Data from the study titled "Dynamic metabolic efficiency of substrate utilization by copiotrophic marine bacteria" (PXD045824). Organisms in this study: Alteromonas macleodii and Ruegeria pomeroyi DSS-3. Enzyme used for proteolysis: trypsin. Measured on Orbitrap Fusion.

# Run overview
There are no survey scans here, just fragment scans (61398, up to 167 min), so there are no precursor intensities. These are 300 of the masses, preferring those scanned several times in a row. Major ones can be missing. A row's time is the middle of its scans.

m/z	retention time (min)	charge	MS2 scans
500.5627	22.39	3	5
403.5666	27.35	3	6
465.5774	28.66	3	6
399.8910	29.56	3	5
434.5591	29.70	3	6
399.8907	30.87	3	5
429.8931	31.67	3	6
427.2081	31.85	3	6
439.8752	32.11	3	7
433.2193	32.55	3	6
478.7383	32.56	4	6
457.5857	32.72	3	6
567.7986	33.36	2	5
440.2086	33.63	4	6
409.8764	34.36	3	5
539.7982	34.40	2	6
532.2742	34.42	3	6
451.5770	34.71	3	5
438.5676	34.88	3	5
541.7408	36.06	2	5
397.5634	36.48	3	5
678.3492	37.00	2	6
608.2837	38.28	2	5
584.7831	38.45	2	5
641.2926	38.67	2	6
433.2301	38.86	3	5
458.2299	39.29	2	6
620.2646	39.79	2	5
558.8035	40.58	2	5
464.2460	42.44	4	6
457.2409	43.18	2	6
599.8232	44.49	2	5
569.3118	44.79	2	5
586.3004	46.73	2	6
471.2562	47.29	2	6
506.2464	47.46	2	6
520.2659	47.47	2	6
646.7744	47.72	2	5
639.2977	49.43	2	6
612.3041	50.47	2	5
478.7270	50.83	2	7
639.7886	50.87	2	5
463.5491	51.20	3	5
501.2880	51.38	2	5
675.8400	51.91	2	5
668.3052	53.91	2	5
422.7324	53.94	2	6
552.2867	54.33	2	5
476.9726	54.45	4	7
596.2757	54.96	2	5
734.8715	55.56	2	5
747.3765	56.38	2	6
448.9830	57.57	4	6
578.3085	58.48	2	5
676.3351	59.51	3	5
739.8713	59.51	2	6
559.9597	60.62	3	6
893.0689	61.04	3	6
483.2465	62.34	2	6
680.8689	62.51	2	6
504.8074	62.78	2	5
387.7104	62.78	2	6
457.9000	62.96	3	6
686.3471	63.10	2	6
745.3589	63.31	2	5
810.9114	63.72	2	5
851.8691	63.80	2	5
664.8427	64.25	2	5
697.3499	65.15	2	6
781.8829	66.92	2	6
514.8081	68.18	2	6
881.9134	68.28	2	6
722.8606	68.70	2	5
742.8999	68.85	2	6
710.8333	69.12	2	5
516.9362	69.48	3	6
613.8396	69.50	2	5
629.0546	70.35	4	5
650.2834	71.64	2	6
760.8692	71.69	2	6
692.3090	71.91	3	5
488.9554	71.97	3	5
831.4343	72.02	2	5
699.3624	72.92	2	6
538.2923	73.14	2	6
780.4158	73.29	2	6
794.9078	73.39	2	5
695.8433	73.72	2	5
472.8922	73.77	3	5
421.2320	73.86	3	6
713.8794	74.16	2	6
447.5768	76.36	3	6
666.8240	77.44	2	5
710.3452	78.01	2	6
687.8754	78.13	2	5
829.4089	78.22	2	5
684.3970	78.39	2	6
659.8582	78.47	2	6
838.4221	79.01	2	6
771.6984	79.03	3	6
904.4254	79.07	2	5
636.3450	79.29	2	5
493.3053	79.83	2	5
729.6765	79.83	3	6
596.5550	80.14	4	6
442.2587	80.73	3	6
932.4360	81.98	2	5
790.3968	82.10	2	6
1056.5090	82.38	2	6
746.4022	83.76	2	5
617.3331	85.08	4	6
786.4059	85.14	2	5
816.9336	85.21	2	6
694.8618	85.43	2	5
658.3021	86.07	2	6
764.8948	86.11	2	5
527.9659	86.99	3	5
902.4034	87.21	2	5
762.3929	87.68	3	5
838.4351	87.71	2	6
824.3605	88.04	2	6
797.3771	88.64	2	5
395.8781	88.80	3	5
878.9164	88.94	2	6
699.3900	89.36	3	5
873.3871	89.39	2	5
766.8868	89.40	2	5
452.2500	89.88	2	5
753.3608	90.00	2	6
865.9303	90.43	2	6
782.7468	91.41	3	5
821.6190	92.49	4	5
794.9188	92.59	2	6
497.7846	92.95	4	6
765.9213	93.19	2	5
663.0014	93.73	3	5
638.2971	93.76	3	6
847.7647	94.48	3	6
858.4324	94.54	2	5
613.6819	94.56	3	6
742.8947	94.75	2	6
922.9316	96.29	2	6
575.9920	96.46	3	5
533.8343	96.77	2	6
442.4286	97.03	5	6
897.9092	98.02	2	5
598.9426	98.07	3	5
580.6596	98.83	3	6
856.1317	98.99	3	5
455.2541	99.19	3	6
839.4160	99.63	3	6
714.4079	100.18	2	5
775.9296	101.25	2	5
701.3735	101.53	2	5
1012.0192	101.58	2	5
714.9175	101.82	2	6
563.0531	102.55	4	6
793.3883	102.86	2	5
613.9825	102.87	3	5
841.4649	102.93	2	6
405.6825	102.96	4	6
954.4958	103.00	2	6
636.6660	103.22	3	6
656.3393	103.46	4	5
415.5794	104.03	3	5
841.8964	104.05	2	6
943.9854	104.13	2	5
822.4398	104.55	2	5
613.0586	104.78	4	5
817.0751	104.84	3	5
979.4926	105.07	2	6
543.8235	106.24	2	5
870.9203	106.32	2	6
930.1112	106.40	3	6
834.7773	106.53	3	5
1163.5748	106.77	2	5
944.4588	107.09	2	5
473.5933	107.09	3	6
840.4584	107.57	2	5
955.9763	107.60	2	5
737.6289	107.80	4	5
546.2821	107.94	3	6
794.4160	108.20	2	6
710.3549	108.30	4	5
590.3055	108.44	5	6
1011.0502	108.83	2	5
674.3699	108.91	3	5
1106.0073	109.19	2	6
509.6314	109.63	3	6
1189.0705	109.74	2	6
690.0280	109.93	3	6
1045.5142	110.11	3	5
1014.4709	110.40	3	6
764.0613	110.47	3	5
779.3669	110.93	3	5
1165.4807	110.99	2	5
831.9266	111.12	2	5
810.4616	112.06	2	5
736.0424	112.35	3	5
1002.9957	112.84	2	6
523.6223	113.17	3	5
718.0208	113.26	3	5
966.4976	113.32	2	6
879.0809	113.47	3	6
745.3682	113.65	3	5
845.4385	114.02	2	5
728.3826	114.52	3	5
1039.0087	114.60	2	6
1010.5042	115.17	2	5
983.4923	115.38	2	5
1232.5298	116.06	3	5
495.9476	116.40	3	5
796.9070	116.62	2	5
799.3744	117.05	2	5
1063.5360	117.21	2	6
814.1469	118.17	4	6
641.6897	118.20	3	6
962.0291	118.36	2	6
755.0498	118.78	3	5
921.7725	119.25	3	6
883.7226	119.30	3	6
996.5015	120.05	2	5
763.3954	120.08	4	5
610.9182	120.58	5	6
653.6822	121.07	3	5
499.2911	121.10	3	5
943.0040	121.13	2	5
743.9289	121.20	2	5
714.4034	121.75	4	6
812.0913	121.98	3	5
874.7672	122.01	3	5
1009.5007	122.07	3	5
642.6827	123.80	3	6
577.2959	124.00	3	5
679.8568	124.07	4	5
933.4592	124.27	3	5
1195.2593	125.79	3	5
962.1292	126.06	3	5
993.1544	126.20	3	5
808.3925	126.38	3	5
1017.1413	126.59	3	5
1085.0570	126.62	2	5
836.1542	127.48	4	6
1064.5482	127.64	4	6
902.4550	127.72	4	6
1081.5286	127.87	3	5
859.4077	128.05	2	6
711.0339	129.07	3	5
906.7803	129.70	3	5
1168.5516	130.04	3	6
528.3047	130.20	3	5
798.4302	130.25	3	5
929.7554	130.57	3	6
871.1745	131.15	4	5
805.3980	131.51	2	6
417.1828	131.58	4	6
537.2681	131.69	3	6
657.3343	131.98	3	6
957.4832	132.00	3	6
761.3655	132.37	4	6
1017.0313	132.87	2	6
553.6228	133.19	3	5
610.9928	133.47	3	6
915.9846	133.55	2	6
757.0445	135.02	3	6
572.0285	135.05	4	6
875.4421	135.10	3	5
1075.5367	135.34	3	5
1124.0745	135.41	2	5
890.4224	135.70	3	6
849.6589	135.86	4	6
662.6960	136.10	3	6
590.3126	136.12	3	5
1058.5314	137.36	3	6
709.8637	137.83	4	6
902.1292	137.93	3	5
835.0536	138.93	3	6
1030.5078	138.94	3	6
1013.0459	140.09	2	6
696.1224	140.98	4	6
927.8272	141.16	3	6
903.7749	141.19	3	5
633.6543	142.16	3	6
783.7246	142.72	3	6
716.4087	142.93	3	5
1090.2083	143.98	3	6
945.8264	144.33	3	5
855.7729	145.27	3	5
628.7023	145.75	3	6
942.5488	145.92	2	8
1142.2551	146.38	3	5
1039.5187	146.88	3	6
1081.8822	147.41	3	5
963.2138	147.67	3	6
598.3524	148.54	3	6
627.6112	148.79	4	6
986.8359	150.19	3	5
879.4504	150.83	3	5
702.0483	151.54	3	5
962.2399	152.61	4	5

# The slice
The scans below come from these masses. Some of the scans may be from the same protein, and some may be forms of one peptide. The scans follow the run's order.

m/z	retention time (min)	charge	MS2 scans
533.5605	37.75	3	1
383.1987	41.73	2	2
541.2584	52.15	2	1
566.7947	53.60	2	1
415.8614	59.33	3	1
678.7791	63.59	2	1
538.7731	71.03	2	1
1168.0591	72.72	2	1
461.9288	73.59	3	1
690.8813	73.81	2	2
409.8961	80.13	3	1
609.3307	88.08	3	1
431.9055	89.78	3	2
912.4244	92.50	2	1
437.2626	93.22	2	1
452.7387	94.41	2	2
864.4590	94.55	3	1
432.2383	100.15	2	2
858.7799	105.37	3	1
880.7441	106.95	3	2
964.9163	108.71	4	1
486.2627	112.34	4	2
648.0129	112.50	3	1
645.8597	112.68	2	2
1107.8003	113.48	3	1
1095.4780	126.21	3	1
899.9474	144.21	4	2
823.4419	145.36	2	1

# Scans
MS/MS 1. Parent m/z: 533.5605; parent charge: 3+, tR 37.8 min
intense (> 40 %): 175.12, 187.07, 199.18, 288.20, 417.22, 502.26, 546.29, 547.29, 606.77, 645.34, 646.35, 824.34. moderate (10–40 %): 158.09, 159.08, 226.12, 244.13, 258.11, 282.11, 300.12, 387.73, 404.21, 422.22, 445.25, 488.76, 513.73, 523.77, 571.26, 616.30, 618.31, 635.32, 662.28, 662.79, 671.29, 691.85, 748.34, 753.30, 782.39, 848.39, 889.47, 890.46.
Marked peaks: {"y1 +R": 175.12, "y4 +GGQ": 417.22, "y6 +LD": 645.34, "y7 +H": 782.39, "y9 2+ +DE": 513.73, "y11 2+ +AD": 606.77, "y12 2+ +E": 671.29, "b3 +AGE": 258.11, "y1-NH3": 158.09, "y12-H2O 2+": 662.28}
Candidate: AGEEADDEHLDGGQR
Chance of being right: 0.99
Source protein: TPM domain-containing protein (SPO2950, Q5LP98)

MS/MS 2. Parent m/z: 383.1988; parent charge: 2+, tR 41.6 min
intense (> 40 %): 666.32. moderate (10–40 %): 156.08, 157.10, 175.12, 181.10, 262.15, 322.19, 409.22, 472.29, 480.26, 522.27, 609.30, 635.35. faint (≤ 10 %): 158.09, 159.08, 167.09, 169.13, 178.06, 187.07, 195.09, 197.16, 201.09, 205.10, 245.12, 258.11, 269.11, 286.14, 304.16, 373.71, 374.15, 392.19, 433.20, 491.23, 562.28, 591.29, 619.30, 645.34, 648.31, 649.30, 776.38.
Marked peaks: {"y1 +R": 175.12, "y2 +S": 262.15, "y3 +F": 409.22, "y4 +A": 480.26, "y5 +E": 609.30, "y6 +G": 666.32, "b2 +VG": 157.10, "b3 +E": 286.14, "y1-NH3": 158.09, "y2-NH3": 245.12, "y3-NH3": 392.19, "y6-H2O": 648.31, "y6-NH3": 649.30, "int. GE-CO": 159.08, "int. GE": 187.07, "int. EA": 201.09, "int. GEA": 258.11}
Candidate: VGEAFSR
Chance of being right: 0.99
Source protein: Sulfatase family protein (SPO3593, Q5LMH0)

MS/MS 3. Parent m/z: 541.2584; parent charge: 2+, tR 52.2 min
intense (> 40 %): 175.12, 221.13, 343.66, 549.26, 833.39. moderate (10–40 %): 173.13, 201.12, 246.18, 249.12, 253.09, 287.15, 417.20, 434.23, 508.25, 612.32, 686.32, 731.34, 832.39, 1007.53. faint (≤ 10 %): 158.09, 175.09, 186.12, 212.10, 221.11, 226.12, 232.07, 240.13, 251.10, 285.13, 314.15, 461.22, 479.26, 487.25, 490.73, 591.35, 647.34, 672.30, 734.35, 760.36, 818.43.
Marked peaks: {"y1 +R": 175.12, "y4 +AST": 434.23, "y5 +D": 549.26, "y6 +H": 686.32, "y6 2+": 343.66, "y7 +F": 833.39, "y7 2+": 417.20, "y8 2+ +F": 490.73, "b2 +TF": 249.12, "y1-NH3": 158.09, "a2": 221.13, "int. HD": 253.09, "int. FH": 285.13}
Candidate: TFFHDASTR
Chance of being right: 0.99
Source protein: Sulfatase family protein (SPO3593, Q5LMH0)

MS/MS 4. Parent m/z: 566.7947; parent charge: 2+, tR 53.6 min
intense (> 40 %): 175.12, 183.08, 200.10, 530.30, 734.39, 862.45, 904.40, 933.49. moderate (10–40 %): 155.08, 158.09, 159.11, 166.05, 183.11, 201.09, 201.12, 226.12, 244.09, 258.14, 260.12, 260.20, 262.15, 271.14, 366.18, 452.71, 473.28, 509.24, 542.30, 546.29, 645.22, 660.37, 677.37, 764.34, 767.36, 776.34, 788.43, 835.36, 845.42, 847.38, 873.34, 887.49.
Marked peaks: {"y1 +R": 175.12, "y4 +GQI": 473.28, "y5 +G": 530.30, "y6 +F": 677.37, "y7 +G": 734.39, "y8 +Q": 862.45, "y9 +A": 933.49, "b2 +AQ": 200.10, "b3 +A": 271.14, "y1-NH3": 158.09, "y8-NH3": 845.42, "b2-NH3": 183.08}
Candidate: AQAQGFGGQIR
Chance of being right: 0.99
Source protein: Uncharacterized protein (SPO3732, Q5LM32)

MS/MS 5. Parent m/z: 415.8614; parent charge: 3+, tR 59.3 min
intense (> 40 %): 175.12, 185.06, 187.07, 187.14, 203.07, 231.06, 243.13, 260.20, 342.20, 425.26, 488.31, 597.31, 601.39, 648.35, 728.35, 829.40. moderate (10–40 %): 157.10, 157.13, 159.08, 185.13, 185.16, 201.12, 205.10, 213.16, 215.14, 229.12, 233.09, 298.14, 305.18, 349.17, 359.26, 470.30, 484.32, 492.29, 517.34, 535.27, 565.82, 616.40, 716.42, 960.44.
Marked peaks: {"y1 +R": 175.12, "y3 +HL": 425.26, "y5 +GD": 597.31, "y6 +M": 728.35, "y7 +T": 829.40, "y8 +M": 960.44, "b2 +VG": 157.10}
Candidate: VGEMTMGDHLR
Chance of being right: 0.99
Source protein: Sulfatase family protein (SPO3593, Q5LMH0)

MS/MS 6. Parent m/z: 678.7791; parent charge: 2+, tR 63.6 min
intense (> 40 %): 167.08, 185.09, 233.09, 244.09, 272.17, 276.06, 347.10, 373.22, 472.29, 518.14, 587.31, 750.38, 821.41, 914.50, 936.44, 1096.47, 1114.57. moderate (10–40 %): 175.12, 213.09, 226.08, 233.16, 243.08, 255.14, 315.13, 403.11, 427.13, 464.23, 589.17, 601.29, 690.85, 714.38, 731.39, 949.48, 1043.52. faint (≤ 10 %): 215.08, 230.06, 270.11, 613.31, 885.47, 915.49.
Marked peaks: {"y1 +R": 175.12, "y2 +P": 272.17, "y3 +T": 373.22, "y4 +V": 472.29, "y5 +D": 587.31, "y6 +Y": 750.38, "y7 +A": 821.41, "y8 +D": 936.44, "y9 +C(cam)": 1096.47, "y2-NH3": 255.14, "b2-H2O": 243.08, "b3-H2O": 403.11, "b4-H2O": 518.14, "b5-H2O": 589.17, "a2": 233.09, "int. C(cam)D": 276.06, "int. C(cam)DA": 347.10}
Candidate: EMC(cam)DAYDVTPR
Chance of being right: 0.99
Source protein: Transcriptional regulator, merR family (SPO2914, Q5LPD4)

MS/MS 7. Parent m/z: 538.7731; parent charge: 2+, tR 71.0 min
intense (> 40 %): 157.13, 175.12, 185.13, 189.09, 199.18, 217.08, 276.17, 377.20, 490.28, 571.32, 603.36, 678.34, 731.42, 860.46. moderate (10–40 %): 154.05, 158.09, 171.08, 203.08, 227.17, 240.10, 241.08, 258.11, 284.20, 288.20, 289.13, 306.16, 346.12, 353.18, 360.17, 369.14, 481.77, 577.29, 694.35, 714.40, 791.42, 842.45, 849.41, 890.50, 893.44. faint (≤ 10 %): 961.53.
Marked peaks: {"y1 +R": 175.12, "y2 +M": 306.16, "y3 +A": 377.20, "y4 +I": 490.28, "y5 +L": 603.36, "y6 +Q": 731.42, "y7 +E": 860.46, "b2 +SE": 217.08, "b3 +E": 346.12, "y1-NH3": 158.09, "y2-NH3": 289.13, "y3-NH3": 360.17, "y6-NH3": 714.40, "y7-H2O": 842.45, "a2": 189.09, "int. LI-CO": 199.18, "int. AM": 203.08, "int. LI": 227.17, "int. EQ-H2O": 240.10, "int. EQ": 258.11}
Candidate: SEEQLIAMR
Chance of being right: 0.99
Source protein: Sulfatase family protein (SPO3593, Q5LMH0)
Looks chimeric with: IAVLTVSDTR/2 at m/z 537.81, with b2 185.13, y2 276.17, b3 284.20, y6 678.34, y7 791.42, y8 890.50, y9 961.53

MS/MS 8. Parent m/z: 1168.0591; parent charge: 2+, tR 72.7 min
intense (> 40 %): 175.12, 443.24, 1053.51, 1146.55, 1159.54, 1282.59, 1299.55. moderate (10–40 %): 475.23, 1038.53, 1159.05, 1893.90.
Marked peaks: {"y1 +R": 175.12, "y9": 1053.51, "b4": 443.24, "b10": 1038.53, "b12 +ED": 1282.59, "parent-H2O 2+": 1159.05, "parent-NH3 2+": 1159.54}
Candidate: NATRPANIAEEDSETPYLTSR
Chance of being right: 0.60
Source protein: Sulfatase family protein (SPO3593, Q5LMH0), if the peptide is right

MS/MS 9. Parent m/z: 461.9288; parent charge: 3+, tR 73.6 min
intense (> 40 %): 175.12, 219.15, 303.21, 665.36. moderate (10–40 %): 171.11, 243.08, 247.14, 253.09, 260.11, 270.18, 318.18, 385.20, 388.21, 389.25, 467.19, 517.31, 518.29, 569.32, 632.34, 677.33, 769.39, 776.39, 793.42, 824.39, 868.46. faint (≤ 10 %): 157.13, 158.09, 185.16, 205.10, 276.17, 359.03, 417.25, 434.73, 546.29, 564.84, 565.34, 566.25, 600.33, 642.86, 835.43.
Marked peaks: {"y1 +R": 175.12, "y2 +K": 303.21, "y4 +VD": 517.31, "y5 +D": 632.34, "y6 +H": 769.39, "y6 2+": 385.20, "y7 +V": 868.46, "y7 2+": 434.73, "y10 2+ +GLV": 569.32, "y11 2+ +F": 642.86, "b2 +VF": 247.14, "b4 +GL": 417.25, "y1-NH3": 158.09, "a2": 219.15, "int. GL": 171.11, "int. FG": 205.10, "int. HD": 253.09, "int. GLV": 270.18, "int. FGL": 318.18, "int. HDVD": 467.19}
Candidate: VFGLVVHDVDKR
Chance of being right: 0.99
Source protein: Transcriptional regulator, Crp/Fnr family (SPOA0206, Q5LL23)
Looks chimeric with: MQFEITR/2 at m/z 462.73, with b2 260.11, y2 276.17, y3 389.25, y4 518.29, y5 665.36, y6 793.42

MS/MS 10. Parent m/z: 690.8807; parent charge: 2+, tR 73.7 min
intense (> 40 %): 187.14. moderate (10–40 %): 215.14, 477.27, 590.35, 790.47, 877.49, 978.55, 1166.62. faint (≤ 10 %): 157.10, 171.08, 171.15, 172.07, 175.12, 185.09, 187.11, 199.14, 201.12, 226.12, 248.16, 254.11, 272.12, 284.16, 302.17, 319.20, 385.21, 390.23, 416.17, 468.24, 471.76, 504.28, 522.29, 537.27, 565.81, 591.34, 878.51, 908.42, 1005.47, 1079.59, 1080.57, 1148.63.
Marked peaks: {"y2 +TK": 248.16, "y3 +A": 319.20, "y4 +A": 390.23, "y5 +S": 477.27, "y6 +L": 590.35, "y8 +TV": 790.47, "y9 +S": 877.49, "y10 +T": 978.55, "y11 +T": 1079.59, "y12 +S": 1166.62, "b2 +TL": 215.14, "b3 +S": 302.17, "y12-H2O": 1148.63, "b3-H2O": 284.16, "b4-H2O": 385.21, "a2": 187.14, "int. LS": 201.12}
Candidate: TLSTTSTVLSAATK
Chance of being right: 0.99
Source protein: TPM domain-containing protein (SPO2950, Q5LP98)

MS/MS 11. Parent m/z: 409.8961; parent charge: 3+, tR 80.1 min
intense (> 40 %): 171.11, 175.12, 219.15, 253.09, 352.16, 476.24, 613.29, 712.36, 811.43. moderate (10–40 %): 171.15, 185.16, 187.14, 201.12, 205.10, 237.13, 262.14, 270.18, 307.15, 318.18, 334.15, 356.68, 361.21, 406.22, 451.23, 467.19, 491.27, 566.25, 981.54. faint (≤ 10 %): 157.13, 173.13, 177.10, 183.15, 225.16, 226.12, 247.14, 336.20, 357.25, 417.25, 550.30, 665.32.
Compared with scan 9, this peptide measures about 156.10 Da lighter. The peaks in common include that scan's b2 and b4. Moved by the same mass, divided by the ion's charge: that scan's y4 to 361.21 (y3 here), y5 to 476.24 (y4 here), y6 to 613.29 (y5 here), y6 2+ to 307.15 (y5 2+ here), y7 to 712.36 (y6 here).
Marked peaks: {"y2 +DK": 262.14, "y3 +V": 361.21, "y4 +D": 476.24, "y5 +H": 613.29, "y5 2+": 307.15, "y6 +V": 712.36, "y6 2+": 356.68, "y7 +V": 811.43, "y7 2+": 406.22, "y9 +GL": 981.54, "y9 2+": 491.27, "b2 +VF": 247.14, "b4 +GL": 417.25, "a2": 219.15, "int. GL": 171.11, "int. FG-CO": 177.10, "int. FG": 205.10, "int. VH": 237.13, "int. HD": 253.09, "int. GLV": 270.18, "int. FGL": 318.18, "int. VVH": 336.20, "int. VHD": 352.16, "int. VVHD": 451.23, "int. HDVD": 467.19}
Candidate: VFGLVVHDVDK
Chance of being right: 0.99
Source protein: Transcriptional regulator, Crp/Fnr family (SPOA0206, Q5LL23)

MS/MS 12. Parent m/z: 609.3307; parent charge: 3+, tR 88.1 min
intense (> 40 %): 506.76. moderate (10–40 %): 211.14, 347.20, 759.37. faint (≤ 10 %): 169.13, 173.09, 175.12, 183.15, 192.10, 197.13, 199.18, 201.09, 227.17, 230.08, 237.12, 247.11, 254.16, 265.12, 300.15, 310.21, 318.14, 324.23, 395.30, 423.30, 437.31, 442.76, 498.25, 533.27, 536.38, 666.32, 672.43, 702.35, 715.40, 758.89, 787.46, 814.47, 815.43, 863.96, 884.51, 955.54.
Marked peaks: {"y1 +R": 175.12, "y3 +AT": 347.20, "y5 +AD": 533.27, "y9 2+": 506.76, "y12 2+ +IYD": 702.35, "y13 2+ +I": 758.89, "y14 2+ +L": 815.43, "y15 2+ +P": 863.96, "b2 +VP": 197.13, "b3 +L": 310.21, "b4 +I": 423.30, "b5 +I": 536.38, "b7 +YD": 814.47, "y9-NH3 2+": 498.25, "a2": 169.13, "a4": 395.30, "int. AT": 173.09, "int. PL-CO": 183.15, "int. LI-CO": 199.18, "int. EA": 201.09, "int. PL": 211.14, "int. LI": 227.17, "int. PR": 254.16, "int. PLI": 324.23, "int. PLII": 437.31, "int. PRPEAD": 666.32, "int. PLIIYD": 715.40}
Candidate: VPLIIYDPRPEADATR
Chance of being right: 0.99
Source protein: Sulfatase family protein (SPO3593, Q5LMH0)

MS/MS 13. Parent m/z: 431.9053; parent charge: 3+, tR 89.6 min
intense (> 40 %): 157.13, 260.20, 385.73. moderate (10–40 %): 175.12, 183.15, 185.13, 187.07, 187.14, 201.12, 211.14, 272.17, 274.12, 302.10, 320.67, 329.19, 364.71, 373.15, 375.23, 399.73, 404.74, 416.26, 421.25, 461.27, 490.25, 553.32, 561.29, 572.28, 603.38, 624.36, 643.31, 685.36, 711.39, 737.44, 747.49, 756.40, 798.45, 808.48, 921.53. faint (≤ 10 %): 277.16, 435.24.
Marked peaks: {"y1 +R": 175.12, "y4 +GLA": 416.26, "y5 +H": 553.32, "y5 2+": 277.16, "y6 +A": 624.36, "y7 +I": 737.44, "y8 +A": 808.48, "y8 2+": 404.74, "b2 +AI": 185.13, "a2": 157.13, "int. DWA": 373.15}
Candidate: AIDWAIAHGLAR
Chance of being right: 0.99
Source protein: Uncharacterized protein (SPO3732, Q5LM32)

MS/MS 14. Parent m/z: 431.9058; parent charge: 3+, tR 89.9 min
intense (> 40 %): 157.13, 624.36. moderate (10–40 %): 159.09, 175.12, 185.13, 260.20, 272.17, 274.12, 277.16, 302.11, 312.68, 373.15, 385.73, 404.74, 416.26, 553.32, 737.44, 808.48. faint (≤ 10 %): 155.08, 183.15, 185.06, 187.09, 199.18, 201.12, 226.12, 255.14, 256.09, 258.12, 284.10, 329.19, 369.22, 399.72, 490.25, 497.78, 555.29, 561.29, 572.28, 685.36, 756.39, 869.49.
The same precursor as scan 13 and at about the same time. Shared peaks include that scan's y1, y4, y5, y5 2+, y6, y7, y8 and y8 2+.
Marked peaks: {"y1 +R": 175.12, "y4 +GLA": 416.26, "y5 +H": 553.32, "y5 2+": 277.16, "y6 +A": 624.36, "y6 2+": 312.68, "y7 +I": 737.44, "y7 2+": 369.22, "y8 +A": 808.48, "y8 2+": 404.74, "y9 2+ +W": 497.78, "y10 2+ +D": 555.29, "b2 +AI": 185.13, "a2": 157.13, "int. WA": 258.12, "int. DW-CO": 274.12, "int. DW": 302.11, "int. DWA": 373.15, "Imm-W": 159.09}
Candidate: AIDWAIAHGLAR
Chance of being right: 0.99
Source protein: Uncharacterized protein (SPO3732, Q5LM32)

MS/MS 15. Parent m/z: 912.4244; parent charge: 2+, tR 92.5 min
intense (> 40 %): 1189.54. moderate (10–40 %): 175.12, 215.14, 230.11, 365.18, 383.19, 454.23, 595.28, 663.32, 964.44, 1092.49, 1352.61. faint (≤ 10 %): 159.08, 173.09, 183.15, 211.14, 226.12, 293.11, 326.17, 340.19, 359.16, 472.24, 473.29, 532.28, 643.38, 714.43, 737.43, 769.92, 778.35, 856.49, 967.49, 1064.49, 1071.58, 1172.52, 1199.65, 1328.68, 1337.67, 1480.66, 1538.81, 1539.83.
Marked peaks: {"y1 +R": 175.12, "y5": 532.28, "y6 +M": 663.32, "y7 +D": 778.35, "y8 +W": 964.44, "y10 +GA": 1092.49, "y11 +P": 1189.54, "y11 2+": 595.28, "y12 +Y": 1352.61, "y14 +GA": 1480.66, "b5": 472.24, "y11-NH3": 1172.52, "b3-H2O": 326.17, "b4-H2O": 383.19, "b5-H2O": 454.23, "a2": 215.14, "int. TG": 159.08, "int. TA": 173.09, "int. PGA": 226.12, "int. TGA": 230.11}
Candidate: ELTGAYPGAWDMGTAQR
Chance of being right: 0.99
Source protein: TPM domain-containing protein (SPO2950, Q5LP98)

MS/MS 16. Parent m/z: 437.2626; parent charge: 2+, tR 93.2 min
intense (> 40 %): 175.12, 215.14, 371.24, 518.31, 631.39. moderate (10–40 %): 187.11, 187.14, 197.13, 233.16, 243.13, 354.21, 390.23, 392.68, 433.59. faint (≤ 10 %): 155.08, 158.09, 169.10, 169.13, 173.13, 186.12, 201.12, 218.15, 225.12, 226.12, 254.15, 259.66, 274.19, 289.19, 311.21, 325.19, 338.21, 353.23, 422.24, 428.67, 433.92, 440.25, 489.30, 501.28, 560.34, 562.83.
Marked peaks: {"y1 +R": 175.12, "y2 +V": 274.19, "y3 +P": 371.24, "y4 +F": 518.31, "y4 2+": 259.66, "y5 +L": 631.39, "b2 +EL": 243.13, "y1-NH3": 158.09, "y3-H2O": 353.23, "y3-NH3": 354.21, "y4-NH3": 501.28, "b2-H2O": 225.12, "b3-H2O": 338.21, "a2": 215.14, "int. PV-CO": 169.13, "int. PV": 197.13}
Candidate: ELLFPVR
Chance of being right: 0.99
Source protein: Transcriptional regulator, merR family (SPO2914, Q5LPD4)
Looks chimeric with: TLGPALEAAVTAAK/3 at m/z 438.25, with y2 218.15, y3 289.19, y4 390.23, b5 440.25, y5 489.30, y6 560.34

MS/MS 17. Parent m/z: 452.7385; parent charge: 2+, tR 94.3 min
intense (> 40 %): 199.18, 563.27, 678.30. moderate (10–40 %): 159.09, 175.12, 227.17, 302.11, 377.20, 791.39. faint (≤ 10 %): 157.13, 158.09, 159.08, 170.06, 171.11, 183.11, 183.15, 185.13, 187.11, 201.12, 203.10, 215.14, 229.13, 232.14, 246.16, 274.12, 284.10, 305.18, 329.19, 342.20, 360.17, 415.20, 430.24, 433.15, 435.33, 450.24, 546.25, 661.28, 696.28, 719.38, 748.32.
Marked peaks: {"y1 +R": 175.12, "y2 +A": 246.16, "y3 +M": 377.20, "y4 +W": 563.27, "y5 +D": 678.30, "y6 +L": 791.39, "b2 +LL": 227.17, "b3 +D": 342.20, "y1-NH3": 158.09, "y2-NH3": 229.13, "y3-NH3": 360.17, "y4-NH3": 546.25, "y5-NH3": 661.28, "a2": 199.18, "int. DW-CO": 274.12, "int. DW": 302.11, "int. LDW": 415.20, "int. DWM": 433.15, "Imm-W": 159.09}
Candidate: LLDWMAR
Chance of being right: 0.99
Source protein: Transcriptional regulator, Crp/Fnr family (SPOA0206, Q5LL23)

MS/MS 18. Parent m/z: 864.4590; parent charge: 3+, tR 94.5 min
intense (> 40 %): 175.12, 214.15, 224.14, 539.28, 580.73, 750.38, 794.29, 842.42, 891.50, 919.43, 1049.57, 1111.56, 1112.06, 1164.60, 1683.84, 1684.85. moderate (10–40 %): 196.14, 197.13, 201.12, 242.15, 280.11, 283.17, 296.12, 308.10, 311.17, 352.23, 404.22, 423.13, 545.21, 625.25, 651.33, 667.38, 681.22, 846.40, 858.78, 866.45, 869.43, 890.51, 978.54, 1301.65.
Marked peaks: {"y1 +R": 175.12, "y4 +GAT": 404.22, "y9": 978.54, "y10 +A": 1049.57, "y11 +D": 1164.60, "y12 +H": 1301.65, "y12 2+": 651.33, "y14 2+ +PT": 750.38, "y16 +PS": 1683.84, "y16 2+": 842.42, "y22 2+": 1111.56, "b2 +QL": 242.15, "b2-H2O": 224.14, "b3-H2O": 352.23, "b9-H2O": 890.51, "b9-NH3": 891.50, "a2": 214.15, "parent-NH3 3+": 858.78, "int. KPG": 283.17, "int. PGGV": 311.17, "int. PGGVLD": 539.28, "y22 2+ M+1": 1112.06, "y16 M+1": 1684.85}
Candidate: QLKPGGVLDPSPTHDAIANYIGATR
Chance of being right: 0.90
Source protein: Transcriptional regulator, Crp/Fnr family (SPOA0206, Q5LL23)

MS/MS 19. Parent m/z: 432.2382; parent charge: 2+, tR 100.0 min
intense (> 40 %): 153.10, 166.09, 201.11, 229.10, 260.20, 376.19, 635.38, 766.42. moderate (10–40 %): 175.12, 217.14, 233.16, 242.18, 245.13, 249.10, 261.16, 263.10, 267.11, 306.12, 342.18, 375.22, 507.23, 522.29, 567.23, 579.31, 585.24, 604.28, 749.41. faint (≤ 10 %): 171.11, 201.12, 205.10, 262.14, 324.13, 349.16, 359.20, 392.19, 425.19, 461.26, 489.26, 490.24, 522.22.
Marked peaks: {"y2 +LK": 260.20, "y3 +D": 375.22, "y4 +F": 522.29, "y5 +L": 635.38, "y6 +M": 766.42, "b2 +PM": 229.10, "b3 +L": 342.18, "b5 +FD": 604.28, "y2-H2O": 242.18, "a2": 201.11, "int. ML-CO": 217.14, "int. LF-CO": 233.16, "int. ML": 245.13, "int. LF": 261.16, "int. FD": 263.10, "int. LFD": 376.19, "int. MLFD": 507.23}
Candidate: PMLFDLK
Chance of being right: 0.98
Source protein: Sulfatase family protein (SPO3593, Q5LMH0)

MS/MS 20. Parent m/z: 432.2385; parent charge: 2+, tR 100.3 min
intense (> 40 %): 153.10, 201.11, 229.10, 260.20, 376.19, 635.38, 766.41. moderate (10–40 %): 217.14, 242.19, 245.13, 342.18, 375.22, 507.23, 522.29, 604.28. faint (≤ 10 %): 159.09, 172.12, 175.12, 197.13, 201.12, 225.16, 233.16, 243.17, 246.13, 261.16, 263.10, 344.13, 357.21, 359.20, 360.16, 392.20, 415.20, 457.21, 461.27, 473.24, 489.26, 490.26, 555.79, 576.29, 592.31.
Same precursor as scan 19 and at about the same time. Recurring here: scan 19's b2, b3, b5, y2, y3, y4, y5 and y6.
Marked peaks: {"y2 +LK": 260.20, "y3 +D": 375.22, "y4 +F": 522.29, "y5 +L": 635.38, "y6 +M": 766.41, "b2 +PM": 229.10, "b3 +L": 342.18, "b5 +FD": 604.28, "y2-H2O": 242.19, "y2-NH3": 243.17, "y3-H2O": 357.21, "a2": 201.11, "int. ML-CO": 217.14, "int. LF-CO": 233.16, "int. ML": 245.13, "int. LF": 261.16, "int. FD": 263.10, "int. LFD": 376.19, "int. MLF": 392.20, "int. MLFD": 507.23}
Candidate: PMLFDLK
Chance of being right: 0.99
Source protein: Sulfatase family protein (SPO3593, Q5LMH0)

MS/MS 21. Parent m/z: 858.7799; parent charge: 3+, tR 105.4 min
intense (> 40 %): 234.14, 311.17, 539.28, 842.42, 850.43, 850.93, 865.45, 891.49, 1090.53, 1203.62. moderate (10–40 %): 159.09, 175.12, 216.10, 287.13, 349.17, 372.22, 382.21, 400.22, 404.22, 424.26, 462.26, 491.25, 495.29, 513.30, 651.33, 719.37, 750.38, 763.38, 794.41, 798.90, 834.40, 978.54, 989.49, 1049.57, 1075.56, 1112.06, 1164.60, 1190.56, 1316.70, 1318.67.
Relative to scan 18, this peptide measures about 17.04 Da lighter. Recurring here: scan 18's y1, y4, y9, y10, y11, y12 2+, y14 2+ and y16 2+.
Marked peaks: {"y1 +R": 175.12, "y4 +GAT": 404.22, "y7 +NYI": 794.41, "y8 +A": 865.45, "y9 +I": 978.54, "y10 +A": 1049.57, "y11 +D": 1164.60, "y12 2+ +H": 651.33, "y14 2+ +PT": 750.38, "y16 2+ +PS": 842.42, "b9": 891.49, "b11 +PS": 1075.56, "b15 2+": 763.38, "b16 2+ +A": 798.90, "int. PGGV": 311.17, "int. PGGVL": 424.26, "int. PGGVLD": 539.28}
Candidate: (pyro)-QLKPGGVLDPSPTHDAIANYIGATR
Chance of being right: 0.90
Source protein: Transcriptional regulator, Crp/Fnr family (SPOA0206, Q5LL23)
Looks chimeric with: QSALKDQLDAWIDSK/2 at m/z 859.44, with b2 216.10, y2 234.14, b3 287.13, y3 349.17, b4 400.22, y4 462.26, y6 719.37, y7 834.40, y10 1190.56

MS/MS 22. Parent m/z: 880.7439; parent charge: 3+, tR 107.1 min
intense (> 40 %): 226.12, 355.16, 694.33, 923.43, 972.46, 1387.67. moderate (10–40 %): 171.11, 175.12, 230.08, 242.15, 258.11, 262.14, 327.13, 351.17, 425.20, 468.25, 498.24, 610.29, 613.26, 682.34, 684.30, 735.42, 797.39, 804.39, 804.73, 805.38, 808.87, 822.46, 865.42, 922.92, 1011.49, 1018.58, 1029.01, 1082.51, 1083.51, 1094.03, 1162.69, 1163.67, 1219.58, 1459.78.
Marked peaks: {"y2 +DK": 262.14, "y3 +Y": 425.20, "y5 +GM": 613.26, "y6 +A": 684.30, "y7 +I": 797.39, "y9 +DV": 1011.49, "y10 +A": 1082.51, "y11 +H": 1219.58, "y11 2+": 610.29, "y13 +PA": 1387.67, "y13 2+": 694.33, "y16 2+ +GGD": 808.87, "y17 2+ +L": 865.42, "y18 2+ +D": 922.92, "y19 2+ +V": 972.46, "y20 2+ +L": 1029.01, "y23 3+ +PQE": 804.39, "b2 +ND": 230.08, "b3 +P": 327.13, "int. LG": 171.11, "int. PQ": 226.12, "int. IAG": 242.15, "int. QE": 258.11, "int. PQE": 355.16, "int. PQEL": 468.25, "int. PQELVD": 682.34, "y23 3+ M+1": 804.73, "y10 M+1": 1083.51}
Candidate: NDPQELVDLGGDPAHADVIAGMYDK
Chance of being right: 0.99
Source protein: Sulfatase family protein (SPO3593, Q5LMH0)

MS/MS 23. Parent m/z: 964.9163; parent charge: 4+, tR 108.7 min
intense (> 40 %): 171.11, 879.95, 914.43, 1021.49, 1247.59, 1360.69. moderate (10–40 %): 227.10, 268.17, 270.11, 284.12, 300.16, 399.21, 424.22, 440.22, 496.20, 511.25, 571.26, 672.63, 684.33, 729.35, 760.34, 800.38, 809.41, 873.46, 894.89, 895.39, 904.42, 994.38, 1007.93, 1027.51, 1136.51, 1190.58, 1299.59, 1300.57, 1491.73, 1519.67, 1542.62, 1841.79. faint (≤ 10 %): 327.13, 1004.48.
Marked peaks: {"y3 +YNK": 424.22, "y7": 809.41, "y9 +PD": 1021.49, "y9 2+": 511.25, "y10 +D": 1136.51, "y11 +Y": 1299.59, "y13 +GY": 1519.67, "y13 2+": 760.34, "y16 2+ +GPD": 894.89, "y18 2+ +PE": 1007.93, "b2 +VA": 171.11, "b3 +E": 300.16, "b16": 1841.79, "y9-NH3": 1004.48, "int. GPD": 270.11, "int. PEG": 284.12, "int. GPDG": 327.13, "int. GMLP": 399.21, "int. PEGPD": 496.20, "y16 2+ M+1": 895.39}
Candidate: VAEC(cam)GFDVFERDDGMLPEGPDGYYDPDGAKEYNK with an M+1 precursor
Chance of being right: 0.90
Source protein: Sulfatase family protein (SPO3593, Q5LMH0)

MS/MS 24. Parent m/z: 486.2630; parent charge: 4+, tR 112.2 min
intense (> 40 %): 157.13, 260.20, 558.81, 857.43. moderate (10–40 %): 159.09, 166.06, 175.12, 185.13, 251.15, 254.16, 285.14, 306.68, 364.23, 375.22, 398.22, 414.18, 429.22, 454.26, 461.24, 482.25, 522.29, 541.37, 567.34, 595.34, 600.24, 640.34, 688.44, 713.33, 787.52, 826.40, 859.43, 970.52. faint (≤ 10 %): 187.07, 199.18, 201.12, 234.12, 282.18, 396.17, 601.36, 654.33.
Compared with scan 20, this peptide measures about 1078.56 Da heavier. Recurring here: that scan's y2, y3 and y4.
Marked peaks: {"y2 +LK": 260.20, "y3 +D": 375.22, "y4 +F": 522.29, "y9 2+": 558.81, "b3 +LIH": 364.23, "b5 +FE": 640.34, "b7 +AD": 826.40, "b11 2+": 654.33, "a2": 199.18, "int. HFE-H2O": 396.17, "int. IHF": 398.22, "int. HFE": 414.18, "int. PRPM": 482.25, "int. PRPML": 595.34}
Candidate: LIHFEADPRPMLFDLK
Chance of being right: 0.90
Source protein: Sulfatase family protein (SPO3593, Q5LMH0)

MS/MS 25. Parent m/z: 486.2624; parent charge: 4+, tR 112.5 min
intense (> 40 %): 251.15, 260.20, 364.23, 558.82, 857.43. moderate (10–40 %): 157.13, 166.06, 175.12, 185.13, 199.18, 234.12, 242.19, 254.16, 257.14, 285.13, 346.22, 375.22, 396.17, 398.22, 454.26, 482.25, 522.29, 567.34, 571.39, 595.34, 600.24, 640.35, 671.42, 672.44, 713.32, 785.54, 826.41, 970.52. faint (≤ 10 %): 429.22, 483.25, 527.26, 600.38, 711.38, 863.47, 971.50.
Same precursor as scan 24 and at about the same time. Shared peaks include scan 24's b3, b5, b7, y2, y3, y4 and y9 2+.
Marked peaks: {"y2 +LK": 260.20, "y3 +D": 375.22, "y4 +F": 522.29, "y7 +PML": 863.47, "y9 2+ +PR": 558.82, "b3 +LIH": 364.23, "b5 +FE": 640.35, "b6 +A": 711.38, "b7 +D": 826.41, "y2-H2O": 242.19, "b3-H2O": 346.22, "a2": 199.18, "int. IHF": 398.22, "int. PRPM": 482.25, "int. IHFE": 527.26, "int. PRPML": 595.34}
Candidate: LIHFEADPRPMLFDLK
Chance of being right: 0.90
Could also be: LHIFEADPRPMLFDLK (confidence 0.10)
Source protein: Sulfatase family protein (SPO3593, Q5LMH0)

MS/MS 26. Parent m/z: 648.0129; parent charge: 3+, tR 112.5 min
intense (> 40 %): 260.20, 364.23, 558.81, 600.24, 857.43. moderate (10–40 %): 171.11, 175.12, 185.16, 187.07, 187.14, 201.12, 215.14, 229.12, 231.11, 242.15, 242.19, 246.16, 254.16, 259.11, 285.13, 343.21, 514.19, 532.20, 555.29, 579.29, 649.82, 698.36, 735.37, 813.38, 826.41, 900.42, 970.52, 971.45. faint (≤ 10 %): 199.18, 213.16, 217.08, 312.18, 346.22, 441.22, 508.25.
Same neutral mass as scan 25, at another charge and at about the same time. Shared peaks include that scan's b3, b7, y2 and y9 2+.
Marked peaks: {"y2 +LK": 260.20, "y9 2+": 558.81, "b3 +LIH": 364.23, "b7": 826.41, "y2-H2O": 242.19, "b3-H2O": 346.22, "a2": 199.18}
Candidate: LIHFEADPRPMLFDLK
Chance of being right: 0.60
Source protein: Sulfatase family protein (SPO3593, Q5LMH0), if the peptide is right

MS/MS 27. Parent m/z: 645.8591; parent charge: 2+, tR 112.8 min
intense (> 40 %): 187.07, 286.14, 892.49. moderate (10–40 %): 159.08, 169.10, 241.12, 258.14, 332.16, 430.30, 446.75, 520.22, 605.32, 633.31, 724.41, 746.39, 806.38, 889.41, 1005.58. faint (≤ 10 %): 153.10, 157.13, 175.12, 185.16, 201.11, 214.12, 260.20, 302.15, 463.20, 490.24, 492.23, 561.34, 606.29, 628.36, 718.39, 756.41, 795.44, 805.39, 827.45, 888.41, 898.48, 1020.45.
Marked peaks: {"y2 +IK": 260.20, "y4 +GL": 430.30, "y5 +M": 561.34, "y6 +Y": 724.41, "y7 +A": 795.44, "y8 +P": 892.49, "y8 2+": 446.75, "y9 +I": 1005.58, "b2 +DA": 187.07, "b3 +V": 286.14, "a2": 159.08, "a3": 258.14, "int. PA": 169.10, "int. MGL": 302.15, "int. PAY": 332.16, "int. PAYM": 463.20, "int. PAYMG": 520.22, "int. PAYMGL": 633.31}
Candidate: DAVIPAYMGLIK
Chance of being right: 0.99
Source protein: Sulfatase family protein (SPO3593, Q5LMH0)

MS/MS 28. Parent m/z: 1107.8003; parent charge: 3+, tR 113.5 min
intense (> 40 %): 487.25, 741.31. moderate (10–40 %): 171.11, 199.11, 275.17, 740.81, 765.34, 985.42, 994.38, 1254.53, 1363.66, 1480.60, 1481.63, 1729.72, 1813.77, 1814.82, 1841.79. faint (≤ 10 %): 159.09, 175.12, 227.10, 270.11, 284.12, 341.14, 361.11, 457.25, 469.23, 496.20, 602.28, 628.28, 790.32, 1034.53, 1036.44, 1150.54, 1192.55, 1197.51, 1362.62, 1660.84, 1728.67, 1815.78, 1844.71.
Marked peaks: {"y3 +GAK": 275.17, "y5 +PD": 487.25, "y6 +D": 602.28, "y7 +Y": 765.34, "y9 +GY": 985.42, "y11 +PD": 1197.51, "y12 +G": 1254.53, "y14 +PE": 1480.60, "y14 2+": 740.81, "b2 +VA": 171.11, "b15": 1728.67, "b16 +L": 1841.79, "y5-H2O": 469.23, "b14-H2O 2+": 790.32, "a16": 1813.77, "int. PE-CO": 199.11, "int. PE": 227.10, "int. GPD": 270.11, "int. PEG": 284.12, "int. PDGA": 341.14, "int. AEC(cam)": 361.11, "int. PEGPD": 496.20, "y14 2+ M+1": 741.31}
Candidate: VAEC(cam)GFDVFERDDGMLPEGPDGYYDPDGAK
Chance of being right: 0.90
Source protein: Sulfatase family protein (SPO3593, Q5LMH0)

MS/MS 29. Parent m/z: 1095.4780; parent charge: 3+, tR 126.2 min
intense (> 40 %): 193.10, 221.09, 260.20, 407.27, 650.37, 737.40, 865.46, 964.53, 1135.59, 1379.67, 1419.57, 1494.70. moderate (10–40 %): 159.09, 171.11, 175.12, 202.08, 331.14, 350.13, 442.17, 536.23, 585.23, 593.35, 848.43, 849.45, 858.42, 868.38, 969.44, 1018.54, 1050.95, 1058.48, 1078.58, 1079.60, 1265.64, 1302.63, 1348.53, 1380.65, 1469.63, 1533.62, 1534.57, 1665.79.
Marked peaks: {"y2 +LK": 260.20, "y3 +F": 407.27, "y4 +W": 593.35, "y5 +G": 650.37, "y6 +S": 737.40, "y7 +Q": 865.46, "y8 +V": 964.53, "y9 +N": 1078.58, "y10 +G": 1135.59, "y12 +DE": 1379.67, "y13 +D": 1494.70, "b2 +GY": 221.09, "b3 +E": 350.13, "b11": 1348.53, "b12 +A": 1419.57, "b13 +N": 1533.62, "y7-NH3": 848.43, "a2": 193.10, "int. GL": 171.11, "int. NS": 202.08, "int. PWHD": 536.23, "Imm-W": 159.09}
Candidate: GYESDNPWHDFANSGLDDEGNVQSGWFLK
Chance of being right: 0.99
Source protein: Sulfatase family protein (SPO3593, Q5LMH0)

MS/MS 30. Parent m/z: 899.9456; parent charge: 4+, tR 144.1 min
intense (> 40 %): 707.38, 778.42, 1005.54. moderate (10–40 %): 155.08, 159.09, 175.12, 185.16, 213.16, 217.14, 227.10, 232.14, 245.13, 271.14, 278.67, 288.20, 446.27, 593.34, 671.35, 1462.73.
Marked peaks: none
Candidate: no confident match

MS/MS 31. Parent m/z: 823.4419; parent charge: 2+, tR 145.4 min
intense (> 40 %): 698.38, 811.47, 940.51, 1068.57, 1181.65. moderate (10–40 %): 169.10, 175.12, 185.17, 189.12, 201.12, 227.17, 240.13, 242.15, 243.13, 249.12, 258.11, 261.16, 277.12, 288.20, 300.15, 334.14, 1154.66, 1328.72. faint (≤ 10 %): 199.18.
Marked peaks: {"y2 +GL": 189.12, "b6": 698.38, "b7 +I": 811.47, "b8 +E": 940.51, "b9 +Q": 1068.57, "b10 +L": 1181.65, "b11 +F": 1328.72, "y3-H2O": 300.15, "int. QL": 242.15, "int. LE": 243.13, "int. FE-CO": 249.12, "int. EQ": 258.11, "int. LF": 261.16, "int. FE": 277.12}
Candidate: RLEIADIEQLFEGL
Chance of being right: 0.99
Source protein: Transcriptional regulator, Crp/Fnr family (SPOA0206, Q5LL23)

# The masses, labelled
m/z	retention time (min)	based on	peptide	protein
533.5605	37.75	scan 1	AGEEADDEHLDGGQR	TPM domain-containing protein (Q5LP98)
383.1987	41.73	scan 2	VGEAFSR	Sulfatase family protein (Q5LMH0)
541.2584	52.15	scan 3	TFFHDASTR	Sulfatase family protein (Q5LMH0)
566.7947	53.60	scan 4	AQAQGFGGQIR	Uncharacterized protein (Q5LM32)
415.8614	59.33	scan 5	VGEMTMGDHLR	Sulfatase family protein (Q5LMH0)
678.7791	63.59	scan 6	EMC(cam)DAYDVTPR	Transcriptional regulator, merR family (Q5LPD4)
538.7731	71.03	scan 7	SEEQLIAMR	Sulfatase family protein (Q5LMH0)
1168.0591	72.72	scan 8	NATRPANIAEEDSETPYLTSR (uncertain)	Sulfatase family protein (Q5LMH0), if the peptide is right
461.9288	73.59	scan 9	VFGLVVHDVDKR	Transcriptional regulator, Crp/Fnr family (Q5LL23)
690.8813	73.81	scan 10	TLSTTSTVLSAATK	TPM domain-containing protein (Q5LP98)
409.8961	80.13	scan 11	VFGLVVHDVDK	Transcriptional regulator, Crp/Fnr family (Q5LL23)
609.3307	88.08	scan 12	VPLIIYDPRPEADATR	Sulfatase family protein (Q5LMH0)
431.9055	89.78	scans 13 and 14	AIDWAIAHGLAR	Uncharacterized protein (Q5LM32)
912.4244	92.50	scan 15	ELTGAYPGAWDMGTAQR	TPM domain-containing protein (Q5LP98)
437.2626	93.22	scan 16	ELLFPVR	Transcriptional regulator, merR family (Q5LPD4)
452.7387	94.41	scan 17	LLDWMAR	Transcriptional regulator, Crp/Fnr family (Q5LL23)
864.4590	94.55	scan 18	QLKPGGVLDPSPTHDAIANYIGATR	Transcriptional regulator, Crp/Fnr family (Q5LL23)
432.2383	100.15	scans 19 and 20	PMLFDLK	Sulfatase family protein (Q5LMH0)
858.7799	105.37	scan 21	(pyro)-QLKPGGVLDPSPTHDAIANYIGATR	Transcriptional regulator, Crp/Fnr family (Q5LL23)
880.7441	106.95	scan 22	NDPQELVDLGGDPAHADVIAGMYDK	Sulfatase family protein (Q5LMH0)
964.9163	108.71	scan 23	VAEC(cam)GFDVFERDDGMLPEGPDGYYDPDGAKEYNK with an M+1 precursor	Sulfatase family protein (Q5LMH0)
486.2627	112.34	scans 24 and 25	LIHFEADPRPMLFDLK	Sulfatase family protein (Q5LMH0)
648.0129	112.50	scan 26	LIHFEADPRPMLFDLK (uncertain)	Sulfatase family protein (Q5LMH0), if the peptide is right
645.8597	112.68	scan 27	DAVIPAYMGLIK	Sulfatase family protein (Q5LMH0)
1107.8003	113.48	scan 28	VAEC(cam)GFDVFERDDGMLPEGPDGYYDPDGAK	Sulfatase family protein (Q5LMH0)
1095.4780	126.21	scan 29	GYESDNPWHDFANSGLDDEGNVQSGWFLK	Sulfatase family protein (Q5LMH0)
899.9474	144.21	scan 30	unlabelled	-
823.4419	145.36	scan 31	RLEIADIEQLFEGL	Transcriptional regulator, Crp/Fnr family (Q5LL23)

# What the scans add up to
- Scans 1, 10 and 15: 3 peptides of TPM domain-containing protein (SPO2950, Q5LP98). These scans cover residues 200-216, 268-282 and 325-338 of its 393 residues.
- Scans 2, 3, 5, 7, 12, 19, 20, 22, 23, 24, 25, 27, 28 and 29: 12 peptides of Sulfatase family protein (SPO3593, Q5LMH0). These scans cover residues 76-86, 122-155, 161-189, 275-281, 286-297, 340-364, 449-489 and 504-512 of its 552 residues. Scans 8 and 26 may belong here too.
- Scans 4, 13 and 14: 2 peptides of Uncharacterized protein (SPO3732, Q5LM32). These scans cover residues 211-221 and 316-327 of its 395 residues.
- Scans 6 and 16: 2 peptides of Transcriptional regulator, merR family (SPO2914, Q5LPD4). These scans cover residues 10-20 and 29-35 of its 133 residues.
- Scans 9, 11, 17, 18, 21 and 31: 5 peptides of Transcriptional regulator, Crp/Fnr family (SPOA0206, Q5LL23). These scans cover residues 120-126, 149-160, 174-198 and 220-233 of its 233 residues.